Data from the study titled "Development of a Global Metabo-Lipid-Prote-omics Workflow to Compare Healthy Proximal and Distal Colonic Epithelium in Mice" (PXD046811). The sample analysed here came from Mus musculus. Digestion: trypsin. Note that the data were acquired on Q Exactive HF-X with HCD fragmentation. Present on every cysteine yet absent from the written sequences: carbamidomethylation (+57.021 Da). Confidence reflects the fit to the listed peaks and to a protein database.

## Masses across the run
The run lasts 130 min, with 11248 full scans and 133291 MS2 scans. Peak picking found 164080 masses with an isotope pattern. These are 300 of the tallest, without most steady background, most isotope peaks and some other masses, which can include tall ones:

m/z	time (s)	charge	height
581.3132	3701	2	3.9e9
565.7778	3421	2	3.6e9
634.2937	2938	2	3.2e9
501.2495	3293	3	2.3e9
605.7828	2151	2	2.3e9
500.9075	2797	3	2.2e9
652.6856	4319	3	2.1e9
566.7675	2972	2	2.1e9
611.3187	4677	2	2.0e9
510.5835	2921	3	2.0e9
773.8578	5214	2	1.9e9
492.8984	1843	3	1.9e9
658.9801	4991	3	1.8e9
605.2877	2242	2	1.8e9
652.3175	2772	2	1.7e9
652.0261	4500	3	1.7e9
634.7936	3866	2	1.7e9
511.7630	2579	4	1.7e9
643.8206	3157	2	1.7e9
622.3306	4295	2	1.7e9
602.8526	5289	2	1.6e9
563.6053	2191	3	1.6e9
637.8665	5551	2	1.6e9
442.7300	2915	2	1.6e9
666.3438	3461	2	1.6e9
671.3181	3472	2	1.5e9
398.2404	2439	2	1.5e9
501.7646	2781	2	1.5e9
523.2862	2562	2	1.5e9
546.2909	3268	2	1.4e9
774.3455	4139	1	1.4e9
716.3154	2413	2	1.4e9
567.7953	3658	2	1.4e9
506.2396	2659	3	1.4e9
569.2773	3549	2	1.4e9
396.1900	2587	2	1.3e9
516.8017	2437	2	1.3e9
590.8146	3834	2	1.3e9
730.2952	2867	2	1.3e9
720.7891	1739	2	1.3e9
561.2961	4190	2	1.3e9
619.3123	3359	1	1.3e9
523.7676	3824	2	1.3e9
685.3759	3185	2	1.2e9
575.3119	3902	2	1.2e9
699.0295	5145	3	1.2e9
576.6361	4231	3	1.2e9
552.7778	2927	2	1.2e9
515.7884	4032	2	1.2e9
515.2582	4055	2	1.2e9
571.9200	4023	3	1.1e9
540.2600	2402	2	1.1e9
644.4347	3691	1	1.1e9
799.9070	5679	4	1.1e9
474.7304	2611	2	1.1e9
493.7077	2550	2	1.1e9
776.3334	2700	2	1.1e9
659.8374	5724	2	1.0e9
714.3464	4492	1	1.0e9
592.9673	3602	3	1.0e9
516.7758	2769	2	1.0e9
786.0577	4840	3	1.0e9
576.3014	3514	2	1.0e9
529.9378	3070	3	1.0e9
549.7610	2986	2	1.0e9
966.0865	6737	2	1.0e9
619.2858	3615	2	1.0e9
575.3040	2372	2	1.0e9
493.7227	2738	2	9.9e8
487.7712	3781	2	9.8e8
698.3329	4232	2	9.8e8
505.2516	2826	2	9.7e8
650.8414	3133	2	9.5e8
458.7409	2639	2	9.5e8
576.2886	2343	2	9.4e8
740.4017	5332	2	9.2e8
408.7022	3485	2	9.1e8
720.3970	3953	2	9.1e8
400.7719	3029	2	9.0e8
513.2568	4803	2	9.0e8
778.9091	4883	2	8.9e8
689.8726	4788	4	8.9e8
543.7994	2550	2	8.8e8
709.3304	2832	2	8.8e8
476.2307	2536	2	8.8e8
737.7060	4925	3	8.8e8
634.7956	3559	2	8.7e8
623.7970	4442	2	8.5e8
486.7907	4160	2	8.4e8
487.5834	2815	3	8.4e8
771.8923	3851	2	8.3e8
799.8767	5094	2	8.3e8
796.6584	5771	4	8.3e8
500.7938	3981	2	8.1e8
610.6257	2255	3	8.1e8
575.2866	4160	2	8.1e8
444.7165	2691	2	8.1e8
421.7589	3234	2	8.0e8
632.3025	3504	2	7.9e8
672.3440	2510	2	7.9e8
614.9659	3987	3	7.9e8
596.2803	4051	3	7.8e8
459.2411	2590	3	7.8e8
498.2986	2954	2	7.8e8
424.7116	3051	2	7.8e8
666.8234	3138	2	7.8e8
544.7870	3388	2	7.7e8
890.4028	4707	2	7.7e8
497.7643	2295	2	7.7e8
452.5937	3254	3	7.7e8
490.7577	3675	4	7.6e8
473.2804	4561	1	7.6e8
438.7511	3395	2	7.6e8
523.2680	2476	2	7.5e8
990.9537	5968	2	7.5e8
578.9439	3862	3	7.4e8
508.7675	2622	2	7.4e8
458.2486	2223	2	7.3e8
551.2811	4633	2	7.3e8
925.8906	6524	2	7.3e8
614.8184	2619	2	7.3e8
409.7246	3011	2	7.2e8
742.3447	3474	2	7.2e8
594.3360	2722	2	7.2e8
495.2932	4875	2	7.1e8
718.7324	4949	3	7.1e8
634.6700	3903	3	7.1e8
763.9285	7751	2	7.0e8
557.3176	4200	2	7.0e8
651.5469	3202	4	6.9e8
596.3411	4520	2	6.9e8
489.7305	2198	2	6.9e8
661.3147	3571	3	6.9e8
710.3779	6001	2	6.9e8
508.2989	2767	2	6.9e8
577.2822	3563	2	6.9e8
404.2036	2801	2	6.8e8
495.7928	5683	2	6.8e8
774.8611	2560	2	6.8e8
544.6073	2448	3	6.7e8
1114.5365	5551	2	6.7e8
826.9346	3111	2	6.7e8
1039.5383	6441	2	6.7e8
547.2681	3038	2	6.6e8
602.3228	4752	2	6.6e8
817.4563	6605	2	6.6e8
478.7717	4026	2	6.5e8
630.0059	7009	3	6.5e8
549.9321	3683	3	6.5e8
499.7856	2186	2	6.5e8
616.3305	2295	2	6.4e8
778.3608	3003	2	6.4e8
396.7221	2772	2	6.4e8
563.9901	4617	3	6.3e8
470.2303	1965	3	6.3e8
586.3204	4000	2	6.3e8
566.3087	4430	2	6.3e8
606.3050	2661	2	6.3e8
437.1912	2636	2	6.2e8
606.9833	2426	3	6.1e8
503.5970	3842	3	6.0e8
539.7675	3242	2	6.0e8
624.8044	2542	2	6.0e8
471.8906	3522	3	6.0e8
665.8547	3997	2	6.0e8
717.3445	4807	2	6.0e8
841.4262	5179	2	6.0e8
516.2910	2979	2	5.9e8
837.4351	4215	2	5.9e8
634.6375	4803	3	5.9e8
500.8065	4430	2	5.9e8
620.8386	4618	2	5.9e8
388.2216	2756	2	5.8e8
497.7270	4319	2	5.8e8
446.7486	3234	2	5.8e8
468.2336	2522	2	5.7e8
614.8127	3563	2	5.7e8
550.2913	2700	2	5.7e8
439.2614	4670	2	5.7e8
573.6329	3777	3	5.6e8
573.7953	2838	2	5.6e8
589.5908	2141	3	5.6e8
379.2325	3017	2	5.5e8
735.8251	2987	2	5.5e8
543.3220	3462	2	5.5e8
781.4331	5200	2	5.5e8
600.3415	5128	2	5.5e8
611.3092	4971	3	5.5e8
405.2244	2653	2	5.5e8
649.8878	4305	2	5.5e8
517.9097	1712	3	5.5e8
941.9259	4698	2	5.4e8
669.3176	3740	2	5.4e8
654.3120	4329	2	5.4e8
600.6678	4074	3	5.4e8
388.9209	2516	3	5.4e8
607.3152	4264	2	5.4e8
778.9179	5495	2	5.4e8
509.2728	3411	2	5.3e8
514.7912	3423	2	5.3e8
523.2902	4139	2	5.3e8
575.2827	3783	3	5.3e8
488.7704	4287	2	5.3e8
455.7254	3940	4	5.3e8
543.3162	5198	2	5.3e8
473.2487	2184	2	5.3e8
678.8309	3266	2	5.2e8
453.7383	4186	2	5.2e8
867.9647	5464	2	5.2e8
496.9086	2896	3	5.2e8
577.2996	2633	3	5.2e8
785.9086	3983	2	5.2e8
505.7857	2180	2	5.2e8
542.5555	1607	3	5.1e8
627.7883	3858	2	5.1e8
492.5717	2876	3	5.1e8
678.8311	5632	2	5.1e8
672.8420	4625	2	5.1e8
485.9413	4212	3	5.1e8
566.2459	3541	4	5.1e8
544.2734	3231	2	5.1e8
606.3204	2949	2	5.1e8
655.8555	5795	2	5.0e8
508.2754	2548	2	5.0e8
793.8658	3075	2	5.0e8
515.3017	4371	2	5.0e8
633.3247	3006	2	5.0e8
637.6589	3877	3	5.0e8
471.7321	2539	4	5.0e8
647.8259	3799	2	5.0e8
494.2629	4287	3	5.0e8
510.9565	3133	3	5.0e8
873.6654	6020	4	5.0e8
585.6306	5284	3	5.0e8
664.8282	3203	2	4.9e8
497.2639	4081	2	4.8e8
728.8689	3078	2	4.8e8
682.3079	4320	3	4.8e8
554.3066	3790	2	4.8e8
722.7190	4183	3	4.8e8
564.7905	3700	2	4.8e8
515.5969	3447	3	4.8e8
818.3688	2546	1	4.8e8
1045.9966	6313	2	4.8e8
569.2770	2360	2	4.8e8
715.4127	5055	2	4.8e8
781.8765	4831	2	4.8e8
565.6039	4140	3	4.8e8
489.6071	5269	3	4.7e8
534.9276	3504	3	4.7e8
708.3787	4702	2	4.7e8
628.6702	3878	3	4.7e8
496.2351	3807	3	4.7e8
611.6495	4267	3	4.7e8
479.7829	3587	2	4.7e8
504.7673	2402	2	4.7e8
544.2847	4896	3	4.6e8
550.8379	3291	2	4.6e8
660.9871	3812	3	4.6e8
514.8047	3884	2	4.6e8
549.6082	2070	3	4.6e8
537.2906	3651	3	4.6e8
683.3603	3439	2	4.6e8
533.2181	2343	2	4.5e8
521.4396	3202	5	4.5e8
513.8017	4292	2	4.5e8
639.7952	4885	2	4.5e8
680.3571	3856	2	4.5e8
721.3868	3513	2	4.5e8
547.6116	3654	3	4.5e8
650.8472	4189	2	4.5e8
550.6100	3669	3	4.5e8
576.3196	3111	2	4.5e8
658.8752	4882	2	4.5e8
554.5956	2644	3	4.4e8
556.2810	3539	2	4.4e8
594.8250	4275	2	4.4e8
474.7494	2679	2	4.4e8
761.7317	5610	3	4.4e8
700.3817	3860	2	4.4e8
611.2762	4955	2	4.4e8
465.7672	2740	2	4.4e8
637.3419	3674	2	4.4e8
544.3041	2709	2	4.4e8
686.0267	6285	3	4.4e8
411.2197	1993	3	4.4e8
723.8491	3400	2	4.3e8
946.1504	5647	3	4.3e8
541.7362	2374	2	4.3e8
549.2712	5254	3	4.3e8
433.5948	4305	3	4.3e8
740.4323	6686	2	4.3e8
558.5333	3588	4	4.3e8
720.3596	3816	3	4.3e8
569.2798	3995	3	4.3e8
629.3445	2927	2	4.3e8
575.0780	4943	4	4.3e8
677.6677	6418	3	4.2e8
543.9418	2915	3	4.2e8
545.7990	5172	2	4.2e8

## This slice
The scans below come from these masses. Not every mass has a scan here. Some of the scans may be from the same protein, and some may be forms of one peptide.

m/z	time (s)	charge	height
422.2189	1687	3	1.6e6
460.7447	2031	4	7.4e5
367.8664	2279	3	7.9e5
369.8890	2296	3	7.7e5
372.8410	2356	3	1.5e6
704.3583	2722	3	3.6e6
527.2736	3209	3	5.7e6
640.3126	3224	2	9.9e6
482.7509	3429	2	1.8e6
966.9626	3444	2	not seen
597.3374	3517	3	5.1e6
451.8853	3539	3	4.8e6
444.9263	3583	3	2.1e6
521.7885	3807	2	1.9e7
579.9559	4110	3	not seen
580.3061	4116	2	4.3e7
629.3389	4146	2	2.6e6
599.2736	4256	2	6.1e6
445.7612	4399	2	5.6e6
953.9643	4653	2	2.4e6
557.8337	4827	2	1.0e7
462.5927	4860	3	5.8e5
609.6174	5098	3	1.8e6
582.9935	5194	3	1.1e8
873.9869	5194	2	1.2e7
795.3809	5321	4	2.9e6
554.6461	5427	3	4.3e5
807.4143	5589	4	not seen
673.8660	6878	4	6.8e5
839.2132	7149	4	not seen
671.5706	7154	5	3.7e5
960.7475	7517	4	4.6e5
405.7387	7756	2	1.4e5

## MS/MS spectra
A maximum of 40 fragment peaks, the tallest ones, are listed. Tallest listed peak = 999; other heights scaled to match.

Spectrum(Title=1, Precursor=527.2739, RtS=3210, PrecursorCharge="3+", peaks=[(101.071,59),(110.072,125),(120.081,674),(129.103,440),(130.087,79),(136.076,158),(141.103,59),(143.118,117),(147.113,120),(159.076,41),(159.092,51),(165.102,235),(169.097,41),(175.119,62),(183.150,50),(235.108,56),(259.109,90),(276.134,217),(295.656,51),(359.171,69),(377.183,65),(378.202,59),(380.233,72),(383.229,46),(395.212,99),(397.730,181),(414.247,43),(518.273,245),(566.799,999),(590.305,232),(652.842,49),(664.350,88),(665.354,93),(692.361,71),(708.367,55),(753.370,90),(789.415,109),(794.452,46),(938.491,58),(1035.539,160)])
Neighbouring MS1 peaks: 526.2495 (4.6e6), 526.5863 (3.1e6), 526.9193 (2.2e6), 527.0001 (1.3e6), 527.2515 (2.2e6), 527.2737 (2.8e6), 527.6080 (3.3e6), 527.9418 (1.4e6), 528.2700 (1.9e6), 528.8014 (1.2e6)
Matched peaks: 101.071 [immonium Q], 120.081 [immonium F], 136.076 [immonium Y], 141.103 [int AP-CO], 169.097 [int AP], 175.119 [y1], 259.109 [b2-NH3], 276.134 [b2], 295.656 [y5 2+], 359.171 [b3-H2O], 377.183 [b3], 380.233 [int PPGK], 518.273 [y9 2+], 566.799 [y10 2+], 590.305 [y5], 652.842 [y12 2+], 753.370 [y6], 938.491 [y8], 1035.539 [y9]
Leading candidate: FQTAPPGKYPNGFR
Assignment confidence: 0.99

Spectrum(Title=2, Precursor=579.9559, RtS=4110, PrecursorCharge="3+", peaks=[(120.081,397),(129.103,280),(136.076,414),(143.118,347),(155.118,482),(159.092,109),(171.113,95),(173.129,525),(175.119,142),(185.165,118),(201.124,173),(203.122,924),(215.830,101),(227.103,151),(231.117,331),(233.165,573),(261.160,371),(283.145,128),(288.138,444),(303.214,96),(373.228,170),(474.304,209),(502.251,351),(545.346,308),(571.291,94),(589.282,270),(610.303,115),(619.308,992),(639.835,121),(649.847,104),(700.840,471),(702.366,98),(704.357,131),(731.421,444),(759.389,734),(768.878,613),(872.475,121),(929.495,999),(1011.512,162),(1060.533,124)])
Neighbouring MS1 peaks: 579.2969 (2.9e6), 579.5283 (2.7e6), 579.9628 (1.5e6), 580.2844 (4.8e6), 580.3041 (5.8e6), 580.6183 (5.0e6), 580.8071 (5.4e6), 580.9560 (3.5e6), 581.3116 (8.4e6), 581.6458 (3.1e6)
Matched peaks: 129.103 [y1-H2O], 136.076 [immonium Y], 502.251 [y4], 589.282 [y5], 702.366 [y6], 759.389 [y7], 872.475 [y8], 929.495 [y9]
Leading candidate: YNERVM[Oxidation]GLGLSPEEK
Assignment confidence: 0.90

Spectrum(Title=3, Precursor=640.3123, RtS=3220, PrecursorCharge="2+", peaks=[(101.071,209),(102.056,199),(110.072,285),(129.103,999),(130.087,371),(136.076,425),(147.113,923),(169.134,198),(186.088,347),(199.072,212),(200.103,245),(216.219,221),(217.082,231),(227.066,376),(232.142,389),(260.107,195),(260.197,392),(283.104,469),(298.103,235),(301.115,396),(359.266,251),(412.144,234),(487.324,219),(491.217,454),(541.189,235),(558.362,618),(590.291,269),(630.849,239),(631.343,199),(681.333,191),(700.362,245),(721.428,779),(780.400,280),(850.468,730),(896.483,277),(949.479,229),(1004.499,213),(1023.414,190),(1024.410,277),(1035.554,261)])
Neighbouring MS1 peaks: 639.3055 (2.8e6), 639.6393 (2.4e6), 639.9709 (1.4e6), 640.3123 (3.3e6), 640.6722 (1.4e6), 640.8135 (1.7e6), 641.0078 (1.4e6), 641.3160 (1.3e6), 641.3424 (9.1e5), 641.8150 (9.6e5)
Matched peaks: 101.071 [immonium Q], 102.056 [a1], 129.103 [y1-H2O], 130.087 [y1-NH3], 136.076 [immonium Y], 147.113 [y1], 186.088 [int GQ], 200.103 [int AQ], 217.082 [a2], 227.066 [b2-H2O], 260.197 [y2], 301.115 [int DGQ], 359.266 [y3], 412.144 [b4-H2O], 487.324 [y4], 541.189 [b5-H2O], 558.362 [y5], 721.428 [y6], 850.468 [y7], 1035.554 [y9]
Leading candidate: EDGQEYAQVIK
Assignment confidence: 0.99
Likely co-fragmented peptide: GGSHTIQVISGCEVGSDGR, charge 3, m/z 639.30; its peaks: 232.142 [y2], 590.291 [y6], 681.333 [b7], 780.400 [b8], 1023.414 [y10]

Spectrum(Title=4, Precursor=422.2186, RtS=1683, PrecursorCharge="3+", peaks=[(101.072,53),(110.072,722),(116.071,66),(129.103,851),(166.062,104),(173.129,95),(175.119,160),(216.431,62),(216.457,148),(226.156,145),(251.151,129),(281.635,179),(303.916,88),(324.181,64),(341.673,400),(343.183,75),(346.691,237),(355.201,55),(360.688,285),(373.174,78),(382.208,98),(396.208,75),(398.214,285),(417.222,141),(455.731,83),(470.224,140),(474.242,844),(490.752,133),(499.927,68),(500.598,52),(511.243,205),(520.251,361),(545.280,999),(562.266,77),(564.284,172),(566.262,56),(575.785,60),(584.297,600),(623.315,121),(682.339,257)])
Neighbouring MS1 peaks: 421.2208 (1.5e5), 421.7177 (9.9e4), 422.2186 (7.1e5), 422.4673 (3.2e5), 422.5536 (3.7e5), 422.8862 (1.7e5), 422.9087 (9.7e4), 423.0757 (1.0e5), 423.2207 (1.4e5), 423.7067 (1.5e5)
Matched peaks: 110.072 [immonium H], 175.119 [y1], 226.156 [b2], 251.151 [int IH], 341.673 [y8 2+], 355.201 [b3], 360.688 [b6 2+], 373.174 [int KED], 396.208 [b7 2+], 398.214 [y9 2+], 417.222 [y5], 455.731 [y10 2+], 470.224 [b4], 474.242 [y6], 511.243 [y11-H2O 2+], 520.251 [y11 2+], 545.280 [y7], 575.785 [y12-NH3 2+], 584.297 [y12 2+], 682.339 [y8]
Leading candidate: PKEDIHAGGGGAR
Assignment confidence: 0.99

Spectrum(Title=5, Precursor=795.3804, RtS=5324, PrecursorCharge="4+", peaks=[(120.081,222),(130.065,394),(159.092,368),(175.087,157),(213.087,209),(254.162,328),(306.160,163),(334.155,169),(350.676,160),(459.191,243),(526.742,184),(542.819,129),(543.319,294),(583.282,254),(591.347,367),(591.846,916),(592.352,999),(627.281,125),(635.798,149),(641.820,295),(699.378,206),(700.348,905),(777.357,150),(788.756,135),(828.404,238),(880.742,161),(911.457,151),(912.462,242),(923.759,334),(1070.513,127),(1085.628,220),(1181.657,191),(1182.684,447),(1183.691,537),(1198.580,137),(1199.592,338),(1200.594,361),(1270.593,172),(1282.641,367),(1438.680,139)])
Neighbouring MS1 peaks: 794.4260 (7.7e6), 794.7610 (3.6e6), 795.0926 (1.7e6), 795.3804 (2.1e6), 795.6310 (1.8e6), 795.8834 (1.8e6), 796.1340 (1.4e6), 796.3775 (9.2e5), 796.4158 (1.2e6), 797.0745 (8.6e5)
Matched peaks: 120.081 [immonium F], 254.162 [b2], 350.676 [y6 2+], 459.191 [int PTME], 526.742 [b9-H2O 2+], 583.282 [b10-H2O 2+], 627.281 [y11-NH3 2+], 635.798 [y11 2+], 641.820 [b11 2+], 700.348 [y6], 777.357 [b6-H2O], 828.404 [y7], 1270.593 [y11], 1282.641 [b11], 1438.680 [y13]
Leading candidate: RPHPCFTSSLVPTMEPAPDMVQPAEMPR
Assignment confidence: 0.60
Could also be: none of these, probability 0.40

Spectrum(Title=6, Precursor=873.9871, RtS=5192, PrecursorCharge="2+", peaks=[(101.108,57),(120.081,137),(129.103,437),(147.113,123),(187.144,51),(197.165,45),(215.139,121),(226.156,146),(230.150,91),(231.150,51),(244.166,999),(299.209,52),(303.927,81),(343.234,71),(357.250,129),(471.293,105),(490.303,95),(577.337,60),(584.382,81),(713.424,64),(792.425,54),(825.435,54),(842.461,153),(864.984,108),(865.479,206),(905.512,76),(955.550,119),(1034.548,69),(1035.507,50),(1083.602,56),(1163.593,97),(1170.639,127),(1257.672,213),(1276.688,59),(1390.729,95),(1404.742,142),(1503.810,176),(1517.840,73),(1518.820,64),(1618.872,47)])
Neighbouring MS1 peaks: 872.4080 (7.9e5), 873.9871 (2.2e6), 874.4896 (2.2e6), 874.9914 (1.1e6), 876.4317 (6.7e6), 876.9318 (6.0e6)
Matched peaks: 101.108 [a1], 120.081 [immonium F], 129.103 [y1-H2O], 147.113 [y1], 187.144 [int TL-CO], 215.139 [int TL], 226.156 [y2-H2O], 230.150 [b2], 244.166 [y2], 343.234 [b3], 357.250 [y3], 471.293 [y4], 490.303 [b4], 577.337 [b5], 584.382 [y5], 713.424 [y6], 792.425 [b7], 825.435 [y7-NH3], 842.461 [y7], 864.984 [p-H2O 2+], 865.479 [p-NH3 2+], 905.512 [b8], 955.550 [y8], 1034.548 [b9], 1083.602 [y9], 1163.593 [b10], 1170.639 [y10], 1257.672 [y11], 1276.688 [b11], 1390.729 [b12], 1404.742 [y12], 1503.810 [b13], 1517.840 [y13], 1618.872 [y14]
Leading candidate: KTLFSSQIEELNLPK
Assignment confidence: 0.99

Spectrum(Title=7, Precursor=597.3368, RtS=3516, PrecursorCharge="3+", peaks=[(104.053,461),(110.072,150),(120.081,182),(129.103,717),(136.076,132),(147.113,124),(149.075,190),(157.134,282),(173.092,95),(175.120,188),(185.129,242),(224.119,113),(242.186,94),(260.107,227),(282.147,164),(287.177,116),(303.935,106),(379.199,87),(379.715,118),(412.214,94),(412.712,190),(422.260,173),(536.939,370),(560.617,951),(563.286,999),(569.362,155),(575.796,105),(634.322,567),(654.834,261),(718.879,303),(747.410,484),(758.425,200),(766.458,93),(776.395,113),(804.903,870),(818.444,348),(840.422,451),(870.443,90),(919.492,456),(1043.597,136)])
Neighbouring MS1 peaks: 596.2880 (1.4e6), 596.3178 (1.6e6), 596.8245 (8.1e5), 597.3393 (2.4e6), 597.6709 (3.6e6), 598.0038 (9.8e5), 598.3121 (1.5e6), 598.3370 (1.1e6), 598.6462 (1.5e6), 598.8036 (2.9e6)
Matched peaks: nothing assigned
Leading candidate: not identified

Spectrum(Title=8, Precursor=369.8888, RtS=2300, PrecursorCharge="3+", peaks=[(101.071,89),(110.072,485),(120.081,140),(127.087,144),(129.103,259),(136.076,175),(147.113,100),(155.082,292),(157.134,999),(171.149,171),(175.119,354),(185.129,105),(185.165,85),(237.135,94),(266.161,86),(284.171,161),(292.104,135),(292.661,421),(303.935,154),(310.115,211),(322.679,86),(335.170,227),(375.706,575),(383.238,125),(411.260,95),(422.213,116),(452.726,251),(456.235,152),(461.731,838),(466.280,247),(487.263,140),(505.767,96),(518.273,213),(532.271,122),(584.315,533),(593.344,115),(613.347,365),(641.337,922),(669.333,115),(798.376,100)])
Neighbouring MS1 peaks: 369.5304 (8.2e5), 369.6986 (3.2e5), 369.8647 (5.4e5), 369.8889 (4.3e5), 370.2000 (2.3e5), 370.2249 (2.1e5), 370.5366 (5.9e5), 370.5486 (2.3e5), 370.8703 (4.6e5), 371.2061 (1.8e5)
Matched peaks: 110.072 [immonium H], 129.103 [y1-H2O], 147.113 [y1], 266.161 [y2-H2O], 284.171 [y2], 383.238 [y3], 411.260 [b4-NH3], 593.344 [y5]
Leading candidate: KLSVSQ[Ammonia-loss]VVHK
Assignment confidence: 0.30
Could also be: none of these, probability 0.70

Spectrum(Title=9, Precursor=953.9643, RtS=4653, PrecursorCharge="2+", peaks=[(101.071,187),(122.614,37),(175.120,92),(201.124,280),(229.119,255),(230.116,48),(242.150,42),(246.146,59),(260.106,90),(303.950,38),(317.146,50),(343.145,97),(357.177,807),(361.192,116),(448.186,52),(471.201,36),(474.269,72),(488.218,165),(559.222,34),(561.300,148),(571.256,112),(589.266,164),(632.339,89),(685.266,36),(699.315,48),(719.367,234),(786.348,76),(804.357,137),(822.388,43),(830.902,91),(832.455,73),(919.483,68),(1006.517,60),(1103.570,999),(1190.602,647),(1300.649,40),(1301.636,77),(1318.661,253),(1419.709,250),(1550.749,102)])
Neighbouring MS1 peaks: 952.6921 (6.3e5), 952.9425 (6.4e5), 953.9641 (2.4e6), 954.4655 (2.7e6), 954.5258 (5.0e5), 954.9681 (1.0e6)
Matched peaks: 101.071 [immonium Q], 175.120 [y1], 201.124 [a2], 229.119 [b2], 230.116 [int TQ], 242.150 [int IQ], 260.106 [int QM], 317.146 [int TQS], 357.177 [b3], 448.186 [int MTQS], 474.269 [y4], 488.218 [b4], 561.300 [y5], 571.256 [b5-H2O], 589.266 [b5], 632.339 [y6], 699.315 [b6-H2O], 719.367 [y7], 786.348 [b7-H2O], 804.357 [b7], 830.902 [y16-H2O 2+], 832.455 [y8], 919.483 [y9], 1006.517 [y10], 1103.570 [y11], 1190.602 [y12], 1300.649 [y13-H2O], 1301.636 [y13-NH3], 1318.661 [y13], 1419.709 [y14], 1550.749 [y15]
Leading candidate: DIQMTQSPSSLSASLGER
Assignment confidence: 0.99

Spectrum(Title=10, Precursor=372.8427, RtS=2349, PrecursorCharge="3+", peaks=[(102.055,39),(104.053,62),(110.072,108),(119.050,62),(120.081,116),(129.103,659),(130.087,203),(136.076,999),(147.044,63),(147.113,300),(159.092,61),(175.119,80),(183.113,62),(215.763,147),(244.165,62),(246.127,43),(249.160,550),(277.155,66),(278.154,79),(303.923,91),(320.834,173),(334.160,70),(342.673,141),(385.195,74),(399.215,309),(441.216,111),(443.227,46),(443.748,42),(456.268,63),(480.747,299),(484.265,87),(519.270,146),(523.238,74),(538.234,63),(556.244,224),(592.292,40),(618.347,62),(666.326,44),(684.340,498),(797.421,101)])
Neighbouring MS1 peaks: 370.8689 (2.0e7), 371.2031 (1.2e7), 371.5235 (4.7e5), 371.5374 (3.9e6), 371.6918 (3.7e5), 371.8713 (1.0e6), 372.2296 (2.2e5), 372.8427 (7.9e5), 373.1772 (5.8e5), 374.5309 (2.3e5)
Matched peaks: 110.072 [immonium H], 129.103 [y1-H2O], 130.087 [y1-NH3], 147.113 [y1], 159.092 [immonium W], 443.227 [y7 2+], 523.238 [y8 2+], 592.292 [y4]
Leading candidate: ACGHVVCWK
Assignment confidence: 0.90

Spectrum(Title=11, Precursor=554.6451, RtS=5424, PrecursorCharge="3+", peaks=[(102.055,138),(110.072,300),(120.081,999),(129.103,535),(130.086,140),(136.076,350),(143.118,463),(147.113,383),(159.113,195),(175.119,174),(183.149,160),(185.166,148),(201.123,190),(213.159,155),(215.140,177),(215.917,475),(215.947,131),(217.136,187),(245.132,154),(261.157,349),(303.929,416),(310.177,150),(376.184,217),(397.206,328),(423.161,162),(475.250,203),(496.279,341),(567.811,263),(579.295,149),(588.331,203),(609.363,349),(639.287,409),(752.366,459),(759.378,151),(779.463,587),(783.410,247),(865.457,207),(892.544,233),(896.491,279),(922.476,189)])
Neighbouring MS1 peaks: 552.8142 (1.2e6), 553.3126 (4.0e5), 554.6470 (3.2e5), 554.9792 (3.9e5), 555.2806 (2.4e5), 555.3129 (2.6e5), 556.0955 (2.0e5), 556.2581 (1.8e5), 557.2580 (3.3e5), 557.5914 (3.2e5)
Matched peaks: 102.055 [a1], 129.103 [y1-H2O], 130.086 [y1-NH3], 136.076 [immonium Y], 147.113 [y1], 310.177 [y2], 397.206 [y3], 496.279 [y4], 609.363 [y5], 639.287 [b6-H2O], 752.366 [b7-H2O], 779.463 [y7], 865.457 [b8-H2O], 892.544 [y8], 922.476 [b9-H2O]
Leading candidate: EGANREILGIIVSYK
Assignment confidence: 0.99

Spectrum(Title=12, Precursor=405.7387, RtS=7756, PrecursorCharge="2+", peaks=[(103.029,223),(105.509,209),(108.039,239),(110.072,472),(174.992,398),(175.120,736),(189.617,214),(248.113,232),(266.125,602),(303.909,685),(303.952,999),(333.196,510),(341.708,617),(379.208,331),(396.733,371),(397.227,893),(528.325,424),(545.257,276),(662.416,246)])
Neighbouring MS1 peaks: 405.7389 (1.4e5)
Matched peaks: 110.072 [immonium H], 175.120 [y1], 248.113 [b3-H2O], 266.125 [b3], 333.196 [y5-NH3 2+], 341.708 [y5 2+], 379.208 [b4], 396.733 [p-H2O 2+], 397.227 [p-NH3 2+], 528.325 [y4-NH3]
Leading candidate: GAHLTRR
Assignment confidence: 0.98

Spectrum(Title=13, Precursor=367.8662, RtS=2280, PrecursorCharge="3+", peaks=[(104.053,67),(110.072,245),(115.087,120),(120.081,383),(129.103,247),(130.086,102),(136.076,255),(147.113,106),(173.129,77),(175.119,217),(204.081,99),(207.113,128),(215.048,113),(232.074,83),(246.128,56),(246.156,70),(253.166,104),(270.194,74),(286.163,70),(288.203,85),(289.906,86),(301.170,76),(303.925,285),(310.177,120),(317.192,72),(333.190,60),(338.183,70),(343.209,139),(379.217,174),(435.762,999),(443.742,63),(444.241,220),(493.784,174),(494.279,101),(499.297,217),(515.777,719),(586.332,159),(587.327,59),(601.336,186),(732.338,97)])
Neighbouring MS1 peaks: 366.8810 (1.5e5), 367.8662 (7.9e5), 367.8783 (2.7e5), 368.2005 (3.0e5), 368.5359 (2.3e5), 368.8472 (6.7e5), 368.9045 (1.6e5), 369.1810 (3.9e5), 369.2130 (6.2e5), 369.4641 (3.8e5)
Matched peaks: 175.119 [y1], 204.081 [a2], 232.074 [b2], 301.170 [y5 2+], 379.217 [y6 2+], 435.762 [y7 2+], 515.777 [y8 2+], 601.336 [y5]
Leading candidate: ACIRPEISR
Assignment confidence: 0.99

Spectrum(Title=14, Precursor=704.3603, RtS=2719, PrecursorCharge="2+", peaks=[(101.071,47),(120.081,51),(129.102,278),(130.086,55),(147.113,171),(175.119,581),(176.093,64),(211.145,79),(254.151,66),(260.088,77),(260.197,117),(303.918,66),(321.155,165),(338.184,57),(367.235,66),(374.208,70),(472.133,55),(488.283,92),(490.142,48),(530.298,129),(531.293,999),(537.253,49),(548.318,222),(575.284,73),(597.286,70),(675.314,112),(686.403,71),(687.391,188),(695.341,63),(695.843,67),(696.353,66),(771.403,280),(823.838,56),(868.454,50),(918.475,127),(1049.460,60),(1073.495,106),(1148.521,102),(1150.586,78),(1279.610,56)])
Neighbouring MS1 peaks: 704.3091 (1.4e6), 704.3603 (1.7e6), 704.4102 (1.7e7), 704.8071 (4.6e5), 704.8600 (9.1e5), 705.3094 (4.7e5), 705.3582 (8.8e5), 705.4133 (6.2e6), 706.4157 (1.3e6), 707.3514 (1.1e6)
Matched peaks: 101.071 [immonium Q], 129.102 [y1-H2O], 130.086 [y1-NH3], 147.113 [y1], 260.197 [y2], 695.341 [p-H2O 2+], 695.843 [p-NH3 2+], 1049.460 [b9], 1148.521 [b10], 1150.586 [y10], 1279.610 [y11]
Leading candidate: KEDGQEYAQVIK
Assignment confidence: 0.90

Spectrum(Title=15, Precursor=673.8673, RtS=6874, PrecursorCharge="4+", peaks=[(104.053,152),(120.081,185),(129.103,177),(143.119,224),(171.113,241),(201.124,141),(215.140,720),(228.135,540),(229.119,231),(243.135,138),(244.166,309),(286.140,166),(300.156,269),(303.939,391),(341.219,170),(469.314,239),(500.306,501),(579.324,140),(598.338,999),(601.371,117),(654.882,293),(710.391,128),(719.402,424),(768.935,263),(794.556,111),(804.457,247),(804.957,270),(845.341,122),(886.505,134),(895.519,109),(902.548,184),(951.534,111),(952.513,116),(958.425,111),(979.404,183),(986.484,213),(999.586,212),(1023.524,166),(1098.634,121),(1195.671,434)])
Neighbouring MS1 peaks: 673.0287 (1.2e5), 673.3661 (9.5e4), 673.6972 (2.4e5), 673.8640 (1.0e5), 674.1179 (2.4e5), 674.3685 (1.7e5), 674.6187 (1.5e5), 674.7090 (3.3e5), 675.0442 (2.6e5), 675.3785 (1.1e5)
Matched peaks: 104.053 [immonium M], 120.081 [immonium F], 129.103 [y1-H2O], 143.119 [int GL-CO], 171.113 [int GL], 201.124 [int DL-CO], 215.140 [int TL], 228.135 [b3], 229.119 [int DL], 243.135 [int EL], 244.166 [y2], 286.140 [int LGD], 300.156 [int DLA], 341.219 [b4], 469.314 [y4], 598.338 [y10 2+], 654.882 [y11 2+], 710.391 [y12-H2O 2+], 719.402 [y12 2+], 768.935 [y13 2+], 804.457 [y14 2+], 804.957 [y14 2+ isotope], 986.484 [b11], 1195.671 [y10]
Leading candidate: GGLLGDLASSDVAVELPFTLMHPKPK
Assignment confidence: 0.90

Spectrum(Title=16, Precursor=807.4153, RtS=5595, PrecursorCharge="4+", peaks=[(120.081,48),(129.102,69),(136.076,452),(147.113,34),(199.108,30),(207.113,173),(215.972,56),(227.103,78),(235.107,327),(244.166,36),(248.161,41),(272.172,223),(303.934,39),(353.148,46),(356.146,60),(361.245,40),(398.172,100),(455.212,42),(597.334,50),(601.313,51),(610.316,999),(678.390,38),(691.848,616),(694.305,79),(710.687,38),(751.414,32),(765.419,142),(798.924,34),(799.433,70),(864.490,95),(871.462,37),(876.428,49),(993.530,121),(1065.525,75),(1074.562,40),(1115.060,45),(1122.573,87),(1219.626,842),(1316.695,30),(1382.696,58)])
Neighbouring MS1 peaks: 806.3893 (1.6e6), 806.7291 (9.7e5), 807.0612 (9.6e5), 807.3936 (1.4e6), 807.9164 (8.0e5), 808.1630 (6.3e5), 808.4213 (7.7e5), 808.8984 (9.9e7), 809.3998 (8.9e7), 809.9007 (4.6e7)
Matched peaks: 136.076 [immonium Y], 272.172 [y2], 597.334 [y5], 710.687 [b19 3+], 799.433 [y7], 993.530 [y17 2+], 1065.525 [b19 2+], 1115.060 [b20 2+]
Leading candidate: PHSPVHSEAEAVLRPLYMDVQATTPLDPR
Assignment confidence: 0.60
Could also be: none of these, probability 0.40

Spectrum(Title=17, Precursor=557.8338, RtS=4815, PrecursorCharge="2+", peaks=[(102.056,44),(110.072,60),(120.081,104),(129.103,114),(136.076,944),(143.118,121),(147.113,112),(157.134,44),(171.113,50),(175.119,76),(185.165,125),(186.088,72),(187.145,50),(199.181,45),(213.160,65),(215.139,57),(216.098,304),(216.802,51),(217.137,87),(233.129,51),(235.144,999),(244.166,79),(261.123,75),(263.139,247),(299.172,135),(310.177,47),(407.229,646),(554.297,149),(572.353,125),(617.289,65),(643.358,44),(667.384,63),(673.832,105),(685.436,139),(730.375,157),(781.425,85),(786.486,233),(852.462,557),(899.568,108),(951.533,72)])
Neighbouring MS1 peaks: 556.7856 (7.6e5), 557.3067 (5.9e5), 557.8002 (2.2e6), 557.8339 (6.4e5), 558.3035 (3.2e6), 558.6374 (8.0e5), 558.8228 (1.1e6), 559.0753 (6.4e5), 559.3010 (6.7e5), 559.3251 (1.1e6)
Matched peaks: 175.119 [y1], 216.098 [b2], 572.353 [y5], 685.436 [y6], 786.486 [y7], 899.568 [y8]
Leading candidate: TNITLANVIR
Assignment confidence: 0.90
Likely co-fragmented peptide: YVANLFPYK, charge 2, m/z 557.80; its peaks: 147.113 [y1], 263.139 [b2], 310.177 [y2], 407.229 [y3], 554.297 [y4], 667.384 [y5], 781.425 [y6], 852.462 [y7], 951.533 [y8]

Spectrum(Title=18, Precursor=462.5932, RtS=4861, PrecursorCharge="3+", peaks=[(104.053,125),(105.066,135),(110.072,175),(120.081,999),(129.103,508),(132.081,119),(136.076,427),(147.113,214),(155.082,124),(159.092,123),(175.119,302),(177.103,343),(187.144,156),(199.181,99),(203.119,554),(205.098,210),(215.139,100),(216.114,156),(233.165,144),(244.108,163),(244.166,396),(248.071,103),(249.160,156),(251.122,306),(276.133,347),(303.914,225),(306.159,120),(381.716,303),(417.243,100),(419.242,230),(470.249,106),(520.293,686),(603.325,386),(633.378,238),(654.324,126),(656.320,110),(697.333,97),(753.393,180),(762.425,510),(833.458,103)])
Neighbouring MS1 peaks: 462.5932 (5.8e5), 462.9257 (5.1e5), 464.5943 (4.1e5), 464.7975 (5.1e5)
Matched peaks: 104.053 [immonium M], 120.081 [immonium F], 136.076 [immonium Y], 175.119 [y1], 177.103 [a2], 187.144 [int LT-CO], 205.098 [b2], 215.139 [int LT], 306.159 [y2], 417.243 [y7 2+], 419.242 [y3], 520.293 [y4], 633.378 [y5], 654.324 [b6], 753.393 [b7]
Leading candidate: GFYKGTVLTLMR
Assignment confidence: 0.99

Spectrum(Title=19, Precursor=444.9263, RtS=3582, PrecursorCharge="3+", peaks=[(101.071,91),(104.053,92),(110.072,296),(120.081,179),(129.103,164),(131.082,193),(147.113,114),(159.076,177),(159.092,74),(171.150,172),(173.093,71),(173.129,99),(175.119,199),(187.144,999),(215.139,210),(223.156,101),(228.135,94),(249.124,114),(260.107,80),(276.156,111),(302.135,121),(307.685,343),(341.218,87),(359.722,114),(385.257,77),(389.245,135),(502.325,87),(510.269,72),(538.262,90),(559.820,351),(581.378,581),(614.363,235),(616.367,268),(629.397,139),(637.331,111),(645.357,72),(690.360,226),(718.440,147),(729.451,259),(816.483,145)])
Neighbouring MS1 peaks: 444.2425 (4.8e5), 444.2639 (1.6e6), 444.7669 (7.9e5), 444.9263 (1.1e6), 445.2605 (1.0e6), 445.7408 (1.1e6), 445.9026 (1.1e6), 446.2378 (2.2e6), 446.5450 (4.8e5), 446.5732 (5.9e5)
Matched peaks: 110.072 [immonium H], 173.093 [int TA], 175.119 [y1], 187.144 [a2], 215.139 [b2], 302.135 [int TAE], 359.722 [y6 2+], 385.257 [y3], 559.820 [y10 2+], 581.378 [y5], 616.367 [y11 2+], 718.440 [y6]
Leading candidate: TITAEVHPVPLR
Assignment confidence: 0.99

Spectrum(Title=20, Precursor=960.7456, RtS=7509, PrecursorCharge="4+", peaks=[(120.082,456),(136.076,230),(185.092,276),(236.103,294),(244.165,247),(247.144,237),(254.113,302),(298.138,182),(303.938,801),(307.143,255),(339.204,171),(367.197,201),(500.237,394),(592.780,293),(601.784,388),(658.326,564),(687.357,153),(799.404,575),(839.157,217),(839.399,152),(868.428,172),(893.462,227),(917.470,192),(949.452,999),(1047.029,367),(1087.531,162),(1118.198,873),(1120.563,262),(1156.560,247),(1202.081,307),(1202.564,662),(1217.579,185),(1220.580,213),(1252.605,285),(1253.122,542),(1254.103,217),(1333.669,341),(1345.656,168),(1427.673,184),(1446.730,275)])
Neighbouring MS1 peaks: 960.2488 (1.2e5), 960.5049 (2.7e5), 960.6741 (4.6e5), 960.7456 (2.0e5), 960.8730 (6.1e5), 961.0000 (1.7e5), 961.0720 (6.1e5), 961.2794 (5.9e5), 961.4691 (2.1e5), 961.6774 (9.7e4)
Matched peaks: nothing assigned
Leading candidate: no reliable match

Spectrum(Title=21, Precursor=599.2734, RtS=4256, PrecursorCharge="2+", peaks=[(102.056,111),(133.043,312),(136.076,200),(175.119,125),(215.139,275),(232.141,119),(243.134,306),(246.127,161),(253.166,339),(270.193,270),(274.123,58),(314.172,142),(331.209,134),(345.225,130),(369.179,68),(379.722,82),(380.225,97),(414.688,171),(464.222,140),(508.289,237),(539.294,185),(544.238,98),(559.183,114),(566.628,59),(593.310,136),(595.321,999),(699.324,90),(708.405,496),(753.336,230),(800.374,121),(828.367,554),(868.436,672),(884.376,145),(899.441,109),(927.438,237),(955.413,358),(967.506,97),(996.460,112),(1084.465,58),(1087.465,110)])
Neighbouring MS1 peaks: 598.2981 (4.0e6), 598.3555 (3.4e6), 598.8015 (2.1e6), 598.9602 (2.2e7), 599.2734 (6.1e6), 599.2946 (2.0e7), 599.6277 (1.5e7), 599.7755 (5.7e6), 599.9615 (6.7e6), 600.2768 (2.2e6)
Matched peaks: 102.056 [immonium E], 133.043 [immonium C(cam)], 175.119 [y1], 215.139 [a2], 243.134 [b2], 314.172 [b3], 331.209 [y3], 593.310 [y5], 753.336 [y6], 884.376 [y7], 955.413 [y8], 1084.465 [y9]
Leading candidate: LEAMCFDGVR
Assignment confidence: 0.99

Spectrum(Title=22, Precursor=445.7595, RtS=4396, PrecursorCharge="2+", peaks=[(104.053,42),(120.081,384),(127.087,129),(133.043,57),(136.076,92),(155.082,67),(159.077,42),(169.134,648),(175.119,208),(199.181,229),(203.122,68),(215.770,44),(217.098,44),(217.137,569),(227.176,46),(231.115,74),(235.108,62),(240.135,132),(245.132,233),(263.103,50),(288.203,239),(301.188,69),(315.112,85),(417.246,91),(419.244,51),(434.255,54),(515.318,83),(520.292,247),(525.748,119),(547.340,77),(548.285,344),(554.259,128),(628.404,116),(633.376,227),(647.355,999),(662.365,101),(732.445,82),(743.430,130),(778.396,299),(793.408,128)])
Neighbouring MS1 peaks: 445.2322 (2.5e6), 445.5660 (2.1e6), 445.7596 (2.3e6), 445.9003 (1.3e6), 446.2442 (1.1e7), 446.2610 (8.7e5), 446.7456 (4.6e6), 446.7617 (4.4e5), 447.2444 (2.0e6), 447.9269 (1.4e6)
Compared with scan 18, the neutral mass is about 495.25 Da lighter. Shared peaks include scan 18's y1, y3, y4, y5 and y7 2+.
Matched peaks: 104.053 [immonium M], 159.077 [b2], 175.119 [y1], 240.135 [b3-H2O], 417.246 [y7 2+], 419.244 [y3], 520.292 [y4], 633.376 [y5], 732.445 [y6]
Leading candidate: GTVLTLMR
Assignment confidence: 0.99
Likely co-fragmented peptide: LLGPCMDIMKR, charge 3, m/z 445.23; its peaks: 227.176 [b2], 434.255 [y3], 547.340 [y4], 662.365 [y5], 793.408 [y6]

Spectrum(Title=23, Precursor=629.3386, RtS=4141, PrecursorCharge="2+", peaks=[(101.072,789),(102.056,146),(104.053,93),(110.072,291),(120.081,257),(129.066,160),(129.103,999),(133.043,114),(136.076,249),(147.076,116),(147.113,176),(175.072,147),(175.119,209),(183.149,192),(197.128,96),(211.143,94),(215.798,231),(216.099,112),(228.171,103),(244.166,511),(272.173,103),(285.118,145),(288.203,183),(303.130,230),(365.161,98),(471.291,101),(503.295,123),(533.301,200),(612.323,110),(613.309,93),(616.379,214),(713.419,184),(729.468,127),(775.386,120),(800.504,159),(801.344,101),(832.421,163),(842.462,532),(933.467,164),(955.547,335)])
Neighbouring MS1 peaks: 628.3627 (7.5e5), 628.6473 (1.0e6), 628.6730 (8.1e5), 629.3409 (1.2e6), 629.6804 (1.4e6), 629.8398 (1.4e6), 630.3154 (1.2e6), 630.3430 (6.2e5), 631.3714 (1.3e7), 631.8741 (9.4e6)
Compared with scan 6, the neutral mass is about 489.30 Da lighter. Recurring here: that scan's y1, y2, y4, y6, y7 and y8. Shifted by that mass: scan 6's b7 to 303.130 (b3 here).
Matched peaks: 101.072 [immonium Q], 102.056 [immonium E], 129.103 [y1-H2O], 147.076 [a2], 147.113 [y1], 175.072 [b2], 244.166 [y2], 285.118 [b3-H2O], 303.130 [b3], 471.291 [y4], 533.301 [y9-H2O 2+], 713.419 [y6], 842.462 [y7], 955.547 [y8]
Leading candidate: SSQIEELNLPK
Assignment confidence: 0.99

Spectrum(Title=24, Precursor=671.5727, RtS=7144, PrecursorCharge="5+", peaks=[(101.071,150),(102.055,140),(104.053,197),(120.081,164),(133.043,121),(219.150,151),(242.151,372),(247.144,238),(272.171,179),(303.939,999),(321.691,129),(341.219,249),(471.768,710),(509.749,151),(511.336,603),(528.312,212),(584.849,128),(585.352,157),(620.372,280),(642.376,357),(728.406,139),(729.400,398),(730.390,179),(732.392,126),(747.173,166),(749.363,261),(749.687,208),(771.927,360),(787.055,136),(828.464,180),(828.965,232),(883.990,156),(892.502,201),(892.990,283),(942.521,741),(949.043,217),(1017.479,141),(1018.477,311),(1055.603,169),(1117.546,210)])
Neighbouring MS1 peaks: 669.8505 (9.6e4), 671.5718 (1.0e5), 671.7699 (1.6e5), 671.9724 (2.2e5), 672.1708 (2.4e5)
Matched peaks: 101.071 [immonium Q], 102.055 [immonium E], 104.053 [immonium M], 133.043 [immonium C(cam)], 242.151 [int LQ], 272.171 [y2], 321.691 [b6 2+], 341.219 [int VLQ], 471.768 [y8 2+], 509.749 [b9 2+], 511.336 [b5], 528.312 [y9 2+], 584.849 [y10 2+], 585.352 [y10 2+ isotope], 620.372 [y11 2+], 642.376 [b6], 728.406 [y13 2+], 729.400 [b7], 732.392 [y6], 771.927 [y14 2+], 828.464 [y15 2+], 828.965 [y15 2+ isotope], 883.990 [y16-NH3 2+], 892.502 [y16 2+], 942.521 [y8], 949.043 [y17 2+], 1018.477 [b9], 1055.603 [y9], 1117.546 [b10]
Leading candidate: RALAVMSCEVLQVLQLSDTAIIPISHHVPR
Assignment confidence: 0.99

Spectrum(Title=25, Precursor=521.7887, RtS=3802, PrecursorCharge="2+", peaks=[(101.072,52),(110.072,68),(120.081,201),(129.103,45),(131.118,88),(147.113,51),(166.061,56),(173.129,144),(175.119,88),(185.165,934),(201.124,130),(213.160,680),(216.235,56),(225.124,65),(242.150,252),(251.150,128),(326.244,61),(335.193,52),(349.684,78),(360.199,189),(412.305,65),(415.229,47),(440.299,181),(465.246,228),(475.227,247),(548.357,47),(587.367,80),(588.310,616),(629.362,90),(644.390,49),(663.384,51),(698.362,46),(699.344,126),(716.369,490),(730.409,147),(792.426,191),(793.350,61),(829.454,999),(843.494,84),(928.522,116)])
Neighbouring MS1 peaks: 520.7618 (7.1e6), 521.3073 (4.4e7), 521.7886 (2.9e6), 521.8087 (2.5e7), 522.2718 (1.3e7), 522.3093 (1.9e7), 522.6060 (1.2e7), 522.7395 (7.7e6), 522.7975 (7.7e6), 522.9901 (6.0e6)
Matched peaks: 110.072 [immonium H], 120.081 [immonium F], 175.119 [y1], 251.150 [b2], 465.246 [y7 2+], 548.357 [y4], 663.384 [y5], 792.426 [y6]
Leading candidate: LHEDIFLR
Assignment confidence: 0.90
Likely co-fragmented peptide: IVLQIDNAR, charge 2, m/z 521.31; its peaks: 213.160 [b2], 326.244 [b3], 360.199 [y3], 475.227 [y4], 588.310 [y5], 716.369 [y6], 829.454 [y7], 928.522 [y8]

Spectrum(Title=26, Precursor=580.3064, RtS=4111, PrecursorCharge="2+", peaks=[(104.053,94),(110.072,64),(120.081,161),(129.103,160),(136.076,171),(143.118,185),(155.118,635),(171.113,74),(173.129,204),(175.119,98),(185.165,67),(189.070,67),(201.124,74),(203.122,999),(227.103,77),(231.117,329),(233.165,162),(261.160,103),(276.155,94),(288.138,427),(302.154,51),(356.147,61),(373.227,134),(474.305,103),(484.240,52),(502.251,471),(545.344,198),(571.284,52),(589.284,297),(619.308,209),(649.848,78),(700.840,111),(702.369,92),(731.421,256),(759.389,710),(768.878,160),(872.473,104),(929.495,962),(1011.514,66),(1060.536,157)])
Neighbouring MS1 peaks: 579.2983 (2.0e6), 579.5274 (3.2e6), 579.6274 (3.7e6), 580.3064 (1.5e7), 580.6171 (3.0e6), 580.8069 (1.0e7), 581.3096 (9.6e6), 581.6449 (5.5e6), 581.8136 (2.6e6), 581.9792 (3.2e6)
Relative to scan 2, this peptide measures about 578.25 Da lighter. Shared peaks include that scan's y4, y5, y6, y7, y8 and y9.
Matched peaks: 104.053 [immonium M], 129.103 [y1-H2O], 143.118 [int GL-CO], 171.113 [int GL], 173.129 [int LS-CO], 189.070 [int MG], 201.124 [int LS], 203.122 [a2], 227.103 [int PE], 231.117 [b2], 276.155 [y2], 288.138 [b3], 302.154 [int MGL], 356.147 [int PEE], 484.240 [y4-H2O], 502.251 [y4], 589.284 [y5], 702.369 [y6], 759.389 [y7], 872.473 [y8], 929.495 [y9], 1060.536 [y10]
Leading candidate: VMGLGLSPEEK
Assignment confidence: 0.99

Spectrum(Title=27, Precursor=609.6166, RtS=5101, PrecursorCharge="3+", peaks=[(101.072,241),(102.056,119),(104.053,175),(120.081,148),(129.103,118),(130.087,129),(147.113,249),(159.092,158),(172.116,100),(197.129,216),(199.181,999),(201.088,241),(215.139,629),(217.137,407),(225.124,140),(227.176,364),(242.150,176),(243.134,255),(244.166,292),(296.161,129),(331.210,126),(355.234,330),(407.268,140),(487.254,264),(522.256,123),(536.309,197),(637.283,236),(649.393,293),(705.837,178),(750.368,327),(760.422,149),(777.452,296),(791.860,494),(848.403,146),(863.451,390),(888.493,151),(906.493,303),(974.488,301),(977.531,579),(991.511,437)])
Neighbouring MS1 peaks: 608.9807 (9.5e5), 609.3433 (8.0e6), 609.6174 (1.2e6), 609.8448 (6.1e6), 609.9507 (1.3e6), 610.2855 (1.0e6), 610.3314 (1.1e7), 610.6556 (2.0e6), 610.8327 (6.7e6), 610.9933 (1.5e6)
Matched peaks: 102.056 [immonium E], 104.053 [immonium M], 120.081 [immonium F], 217.137 [a2], 331.210 [y3], 705.837 [y12 2+], 791.860 [y14 2+], 848.403 [y15 2+]
Leading candidate: MLGN[Deamidated]GRLEAMCFDGVR
Assignment confidence: 0.55
Could also be: none of these, probability 0.45

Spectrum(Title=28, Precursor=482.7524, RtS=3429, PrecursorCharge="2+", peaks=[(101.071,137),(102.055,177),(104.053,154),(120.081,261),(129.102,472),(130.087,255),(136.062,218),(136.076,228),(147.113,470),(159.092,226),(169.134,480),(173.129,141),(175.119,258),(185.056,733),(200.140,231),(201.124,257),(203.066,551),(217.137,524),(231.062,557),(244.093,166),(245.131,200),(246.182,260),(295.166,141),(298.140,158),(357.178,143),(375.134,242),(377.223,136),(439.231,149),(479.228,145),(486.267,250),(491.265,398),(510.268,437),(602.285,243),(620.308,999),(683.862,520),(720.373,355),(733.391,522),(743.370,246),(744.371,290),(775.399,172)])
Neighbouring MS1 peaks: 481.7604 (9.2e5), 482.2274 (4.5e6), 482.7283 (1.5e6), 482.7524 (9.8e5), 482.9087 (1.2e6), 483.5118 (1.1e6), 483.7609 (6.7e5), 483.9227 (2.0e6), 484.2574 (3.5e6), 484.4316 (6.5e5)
Matched peaks: 101.071 [immonium Q], 104.053 [immonium M], 129.102 [y1-H2O], 130.087 [y1-NH3], 147.113 [y1], 217.137 [a2], 245.131 [b2], 479.228 [y4], 720.373 [y6]
Leading candidate: LMLQMNSK
Assignment confidence: 0.90
Likely co-fragmented peptide: DDIENMVK, charge 2, m/z 482.23; its peaks: 231.062 [b2], 246.182 [y2], 377.223 [y3], 491.265 [y4], 620.308 [y5], 733.391 [y6]

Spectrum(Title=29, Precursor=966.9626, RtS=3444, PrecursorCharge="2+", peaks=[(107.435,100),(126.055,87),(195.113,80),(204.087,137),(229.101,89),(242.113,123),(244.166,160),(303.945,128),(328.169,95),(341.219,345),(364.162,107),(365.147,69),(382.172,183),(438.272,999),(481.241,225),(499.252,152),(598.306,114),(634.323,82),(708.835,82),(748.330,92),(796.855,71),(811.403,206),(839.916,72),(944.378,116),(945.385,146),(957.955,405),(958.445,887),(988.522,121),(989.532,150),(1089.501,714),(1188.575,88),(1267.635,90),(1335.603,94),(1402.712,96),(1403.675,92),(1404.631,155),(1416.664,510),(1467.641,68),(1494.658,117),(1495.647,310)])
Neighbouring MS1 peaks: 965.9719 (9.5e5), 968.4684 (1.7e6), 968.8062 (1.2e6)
Matched peaks: 242.113 [b3-H2O], 244.166 [y2], 328.169 [int PMV], 499.252 [b6-H2O], 708.835 [y14 2+], 957.955 [p-H2O 2+], 958.445 [p-NH3 2+], 1089.501 [y11], 1188.575 [y12], 1416.664 [y14]
Leading candidate: GTTVSAPMVPSSASQGACPK
Assignment confidence: 0.60
Could also be: none of these, probability 0.40

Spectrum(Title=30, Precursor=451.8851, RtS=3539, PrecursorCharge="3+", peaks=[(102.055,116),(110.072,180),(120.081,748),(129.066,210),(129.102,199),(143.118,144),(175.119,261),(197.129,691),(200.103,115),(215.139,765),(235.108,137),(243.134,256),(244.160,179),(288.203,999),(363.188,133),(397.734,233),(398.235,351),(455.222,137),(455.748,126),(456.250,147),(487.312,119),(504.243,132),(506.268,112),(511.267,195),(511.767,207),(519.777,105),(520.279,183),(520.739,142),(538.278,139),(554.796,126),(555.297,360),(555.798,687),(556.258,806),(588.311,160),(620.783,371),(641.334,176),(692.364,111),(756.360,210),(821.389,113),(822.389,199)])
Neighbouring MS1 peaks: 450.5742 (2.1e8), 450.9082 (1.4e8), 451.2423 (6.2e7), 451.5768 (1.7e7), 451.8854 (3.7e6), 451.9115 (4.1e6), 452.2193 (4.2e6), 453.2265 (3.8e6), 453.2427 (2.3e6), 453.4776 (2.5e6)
Against scan 21, this peptide measures about 156.10 Da heavier. Shared peaks include scan 21's b2 and y1. Shifted by that mass: that scan's y3 to 487.312 (y4 here).
Matched peaks: 102.055 [immonium E], 120.081 [immonium F], 175.119 [y1], 215.139 [a2], 243.134 [b2], 244.160 [y4 2+], 455.222 [y7 2+], 487.312 [y4], 520.739 [y8 2+], 556.258 [y9 2+], 620.783 [y10 2+]
Leading candidate: LEAMCFDGVRR
Assignment confidence: 0.99

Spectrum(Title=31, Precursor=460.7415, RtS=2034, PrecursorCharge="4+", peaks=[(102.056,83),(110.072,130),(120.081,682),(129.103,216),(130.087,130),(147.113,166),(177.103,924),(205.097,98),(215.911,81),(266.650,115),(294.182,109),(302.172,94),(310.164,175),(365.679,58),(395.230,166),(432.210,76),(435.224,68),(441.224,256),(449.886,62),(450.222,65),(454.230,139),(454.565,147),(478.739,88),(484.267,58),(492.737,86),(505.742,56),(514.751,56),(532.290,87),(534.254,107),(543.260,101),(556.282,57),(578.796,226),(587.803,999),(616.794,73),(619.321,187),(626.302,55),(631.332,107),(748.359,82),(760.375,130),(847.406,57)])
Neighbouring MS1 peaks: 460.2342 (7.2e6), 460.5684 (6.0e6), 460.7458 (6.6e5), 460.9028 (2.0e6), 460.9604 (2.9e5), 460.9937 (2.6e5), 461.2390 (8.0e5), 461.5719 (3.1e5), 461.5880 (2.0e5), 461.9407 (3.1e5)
Matched peaks: 102.056 [immonium E], 120.081 [immonium F], 266.650 [y5 2+], 302.172 [y6 2+], 532.290 [y5], 619.321 [b11 2+]
Leading candidate: FLTRLFEGSGEARGGSR
Assignment confidence: 0.45
Could also be: none of these, probability 0.55

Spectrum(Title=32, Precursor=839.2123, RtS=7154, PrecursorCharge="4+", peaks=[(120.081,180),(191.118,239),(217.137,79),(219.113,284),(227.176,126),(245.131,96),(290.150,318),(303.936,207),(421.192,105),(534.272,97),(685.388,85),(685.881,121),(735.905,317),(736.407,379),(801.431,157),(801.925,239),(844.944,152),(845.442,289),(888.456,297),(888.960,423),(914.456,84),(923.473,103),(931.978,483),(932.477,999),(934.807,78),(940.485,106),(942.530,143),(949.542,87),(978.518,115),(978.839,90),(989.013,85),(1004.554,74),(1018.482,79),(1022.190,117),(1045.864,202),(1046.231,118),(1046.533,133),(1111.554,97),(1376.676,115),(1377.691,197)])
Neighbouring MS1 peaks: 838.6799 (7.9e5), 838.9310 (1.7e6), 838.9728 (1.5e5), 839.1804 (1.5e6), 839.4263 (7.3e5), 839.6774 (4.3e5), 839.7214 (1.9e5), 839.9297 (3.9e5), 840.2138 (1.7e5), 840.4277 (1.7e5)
Matched peaks: 942.530 [y8], 1018.482 [b9]
Leading candidate: RALAVMSCEVLQVLQLSDTAIIPISHHVPR
Assignment confidence: 0.60
Could also be: none of these, probability 0.40
Likely co-fragmented peptide: AFAMIIDKLEEDISSSMTNSTAASRPPVTLR, charge 4, m/z 838.68; its peaks: 219.113 [b2], 290.150 [b3], 421.192 [b4], 534.272 [b5], 1376.676 [b12]

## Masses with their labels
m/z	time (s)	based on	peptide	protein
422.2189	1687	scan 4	PKEDIHAGGGGAR	Hnrnpa0
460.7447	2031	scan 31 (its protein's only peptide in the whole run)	FLTRLFEGSGEARGGSR (only a guess)	Ltb4r2, if the peptide is right (rests on one peptide)
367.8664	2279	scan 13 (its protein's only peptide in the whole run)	ACIRPEISR	Mgat1 (rests on one peptide)
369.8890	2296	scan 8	KLSVSQ[Ammonia-loss]VVHK (only a guess)	Serpina3k, if the peptide is right
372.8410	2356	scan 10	ACGHVVCWK	Fgd4
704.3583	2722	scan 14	KEDGQEYAQVIK	Eif1a (or a close relative)
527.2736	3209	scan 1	FQTAPPGKYPNGFR	Slc25a20
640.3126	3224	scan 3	EDGQEYAQVIK	Eif1a (or a close relative)
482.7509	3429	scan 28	LMLQMNSK	Mphosph6
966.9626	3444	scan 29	GTTVSAPMVPSSASQGACPK (uncertain)	Limd1, if the peptide is right
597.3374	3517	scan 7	unlabelled	-
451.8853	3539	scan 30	LEAMCFDGVRR	Eif1a
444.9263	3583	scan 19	TITAEVHPVPLR	Ush1c
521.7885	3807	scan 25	LHEDIFLR	Acy1
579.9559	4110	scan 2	YNERVM[Oxidation]GLGLSPEEK	Aifm1
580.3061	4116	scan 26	VMGLGLSPEEK	Aifm1
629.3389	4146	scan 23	SSQIEELNLPK	Serpina3k
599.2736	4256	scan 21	LEAMCFDGVR	Eif1a
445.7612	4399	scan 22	GTVLTLMR	Slc25a20
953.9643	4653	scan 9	DIQMTQSPSSLSASLGER	Igkv9-120 (or a close relative)
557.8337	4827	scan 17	TNITLANVIR	Wasf2
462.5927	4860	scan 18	GFYKGTVLTLMR	Slc25a20
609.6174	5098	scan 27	MLGN[Deamidated]GRLEAMCFDGVR (uncertain)	Eif1a, if the peptide is right
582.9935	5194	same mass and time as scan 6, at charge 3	KTLFSSQIEELNLPK	Serpina3k
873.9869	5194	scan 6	KTLFSSQIEELNLPK	Serpina3k
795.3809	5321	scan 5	RPHPCFTSSLVPTMEPAPDMVQPAEMPR (uncertain)	Coro7, if the peptide is right
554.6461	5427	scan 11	EGANREILGIIVSYK	Arrb1
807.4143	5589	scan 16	PHSPVHSEAEAVLRPLYMDVQATTPLDPR (uncertain)	Nfs1, if the peptide is right
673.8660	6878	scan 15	GGLLGDLASSDVAVELPFTLMHPKPK	Arrb1
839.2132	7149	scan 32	RALAVMSCEVLQVLQLSDTAIIPISHHVPR (uncertain)	Coro7, if the peptide is right
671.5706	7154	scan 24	RALAVMSCEVLQVLQLSDTAIIPISHHVPR	Coro7
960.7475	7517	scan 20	unlabelled	-
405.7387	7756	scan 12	GAHLTRR	Ndufb7

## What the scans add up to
- Scans 1, 18 and 22: 3 peptides of Mitochondrial carnitine/acylcarnitine carrier protein (Slc25a20, Q9Z2Z6). These scans cover residues 167-178 and 237-250 of its 301 residues.
- Scans 2 and 26: 2 peptides of Apoptosis-inducing factor 1, mitochondrial (Aifm1, Q9Z0X1). These scans cover residues 94-108 of its 612 residues.
- Scans 3, 14, 21 and 30: 4 peptides of Eukaryotic translation initiation factor 1A (Eif1a, Q60872). These scans cover residues 29-40 and 47-57 of its 144 residues. 2 of the peptides could also come from a close relative. Scan 27 may belong here too.
- Scans 6 and 23: 2 peptides of Serine (or cysteine) peptidase inhibitor, clade A, member 3K (Serpina3k, A0A0R4J0I1). These scans cover residues 300-314 of its 418 residues. Scan 8 may belong here too.
- Scans 11 and 15: 2 peptides of Beta-arrestin-1 (Arrb1, Q8BWG8). These scans cover residues 308-322 and 332-357 of its 418 residues.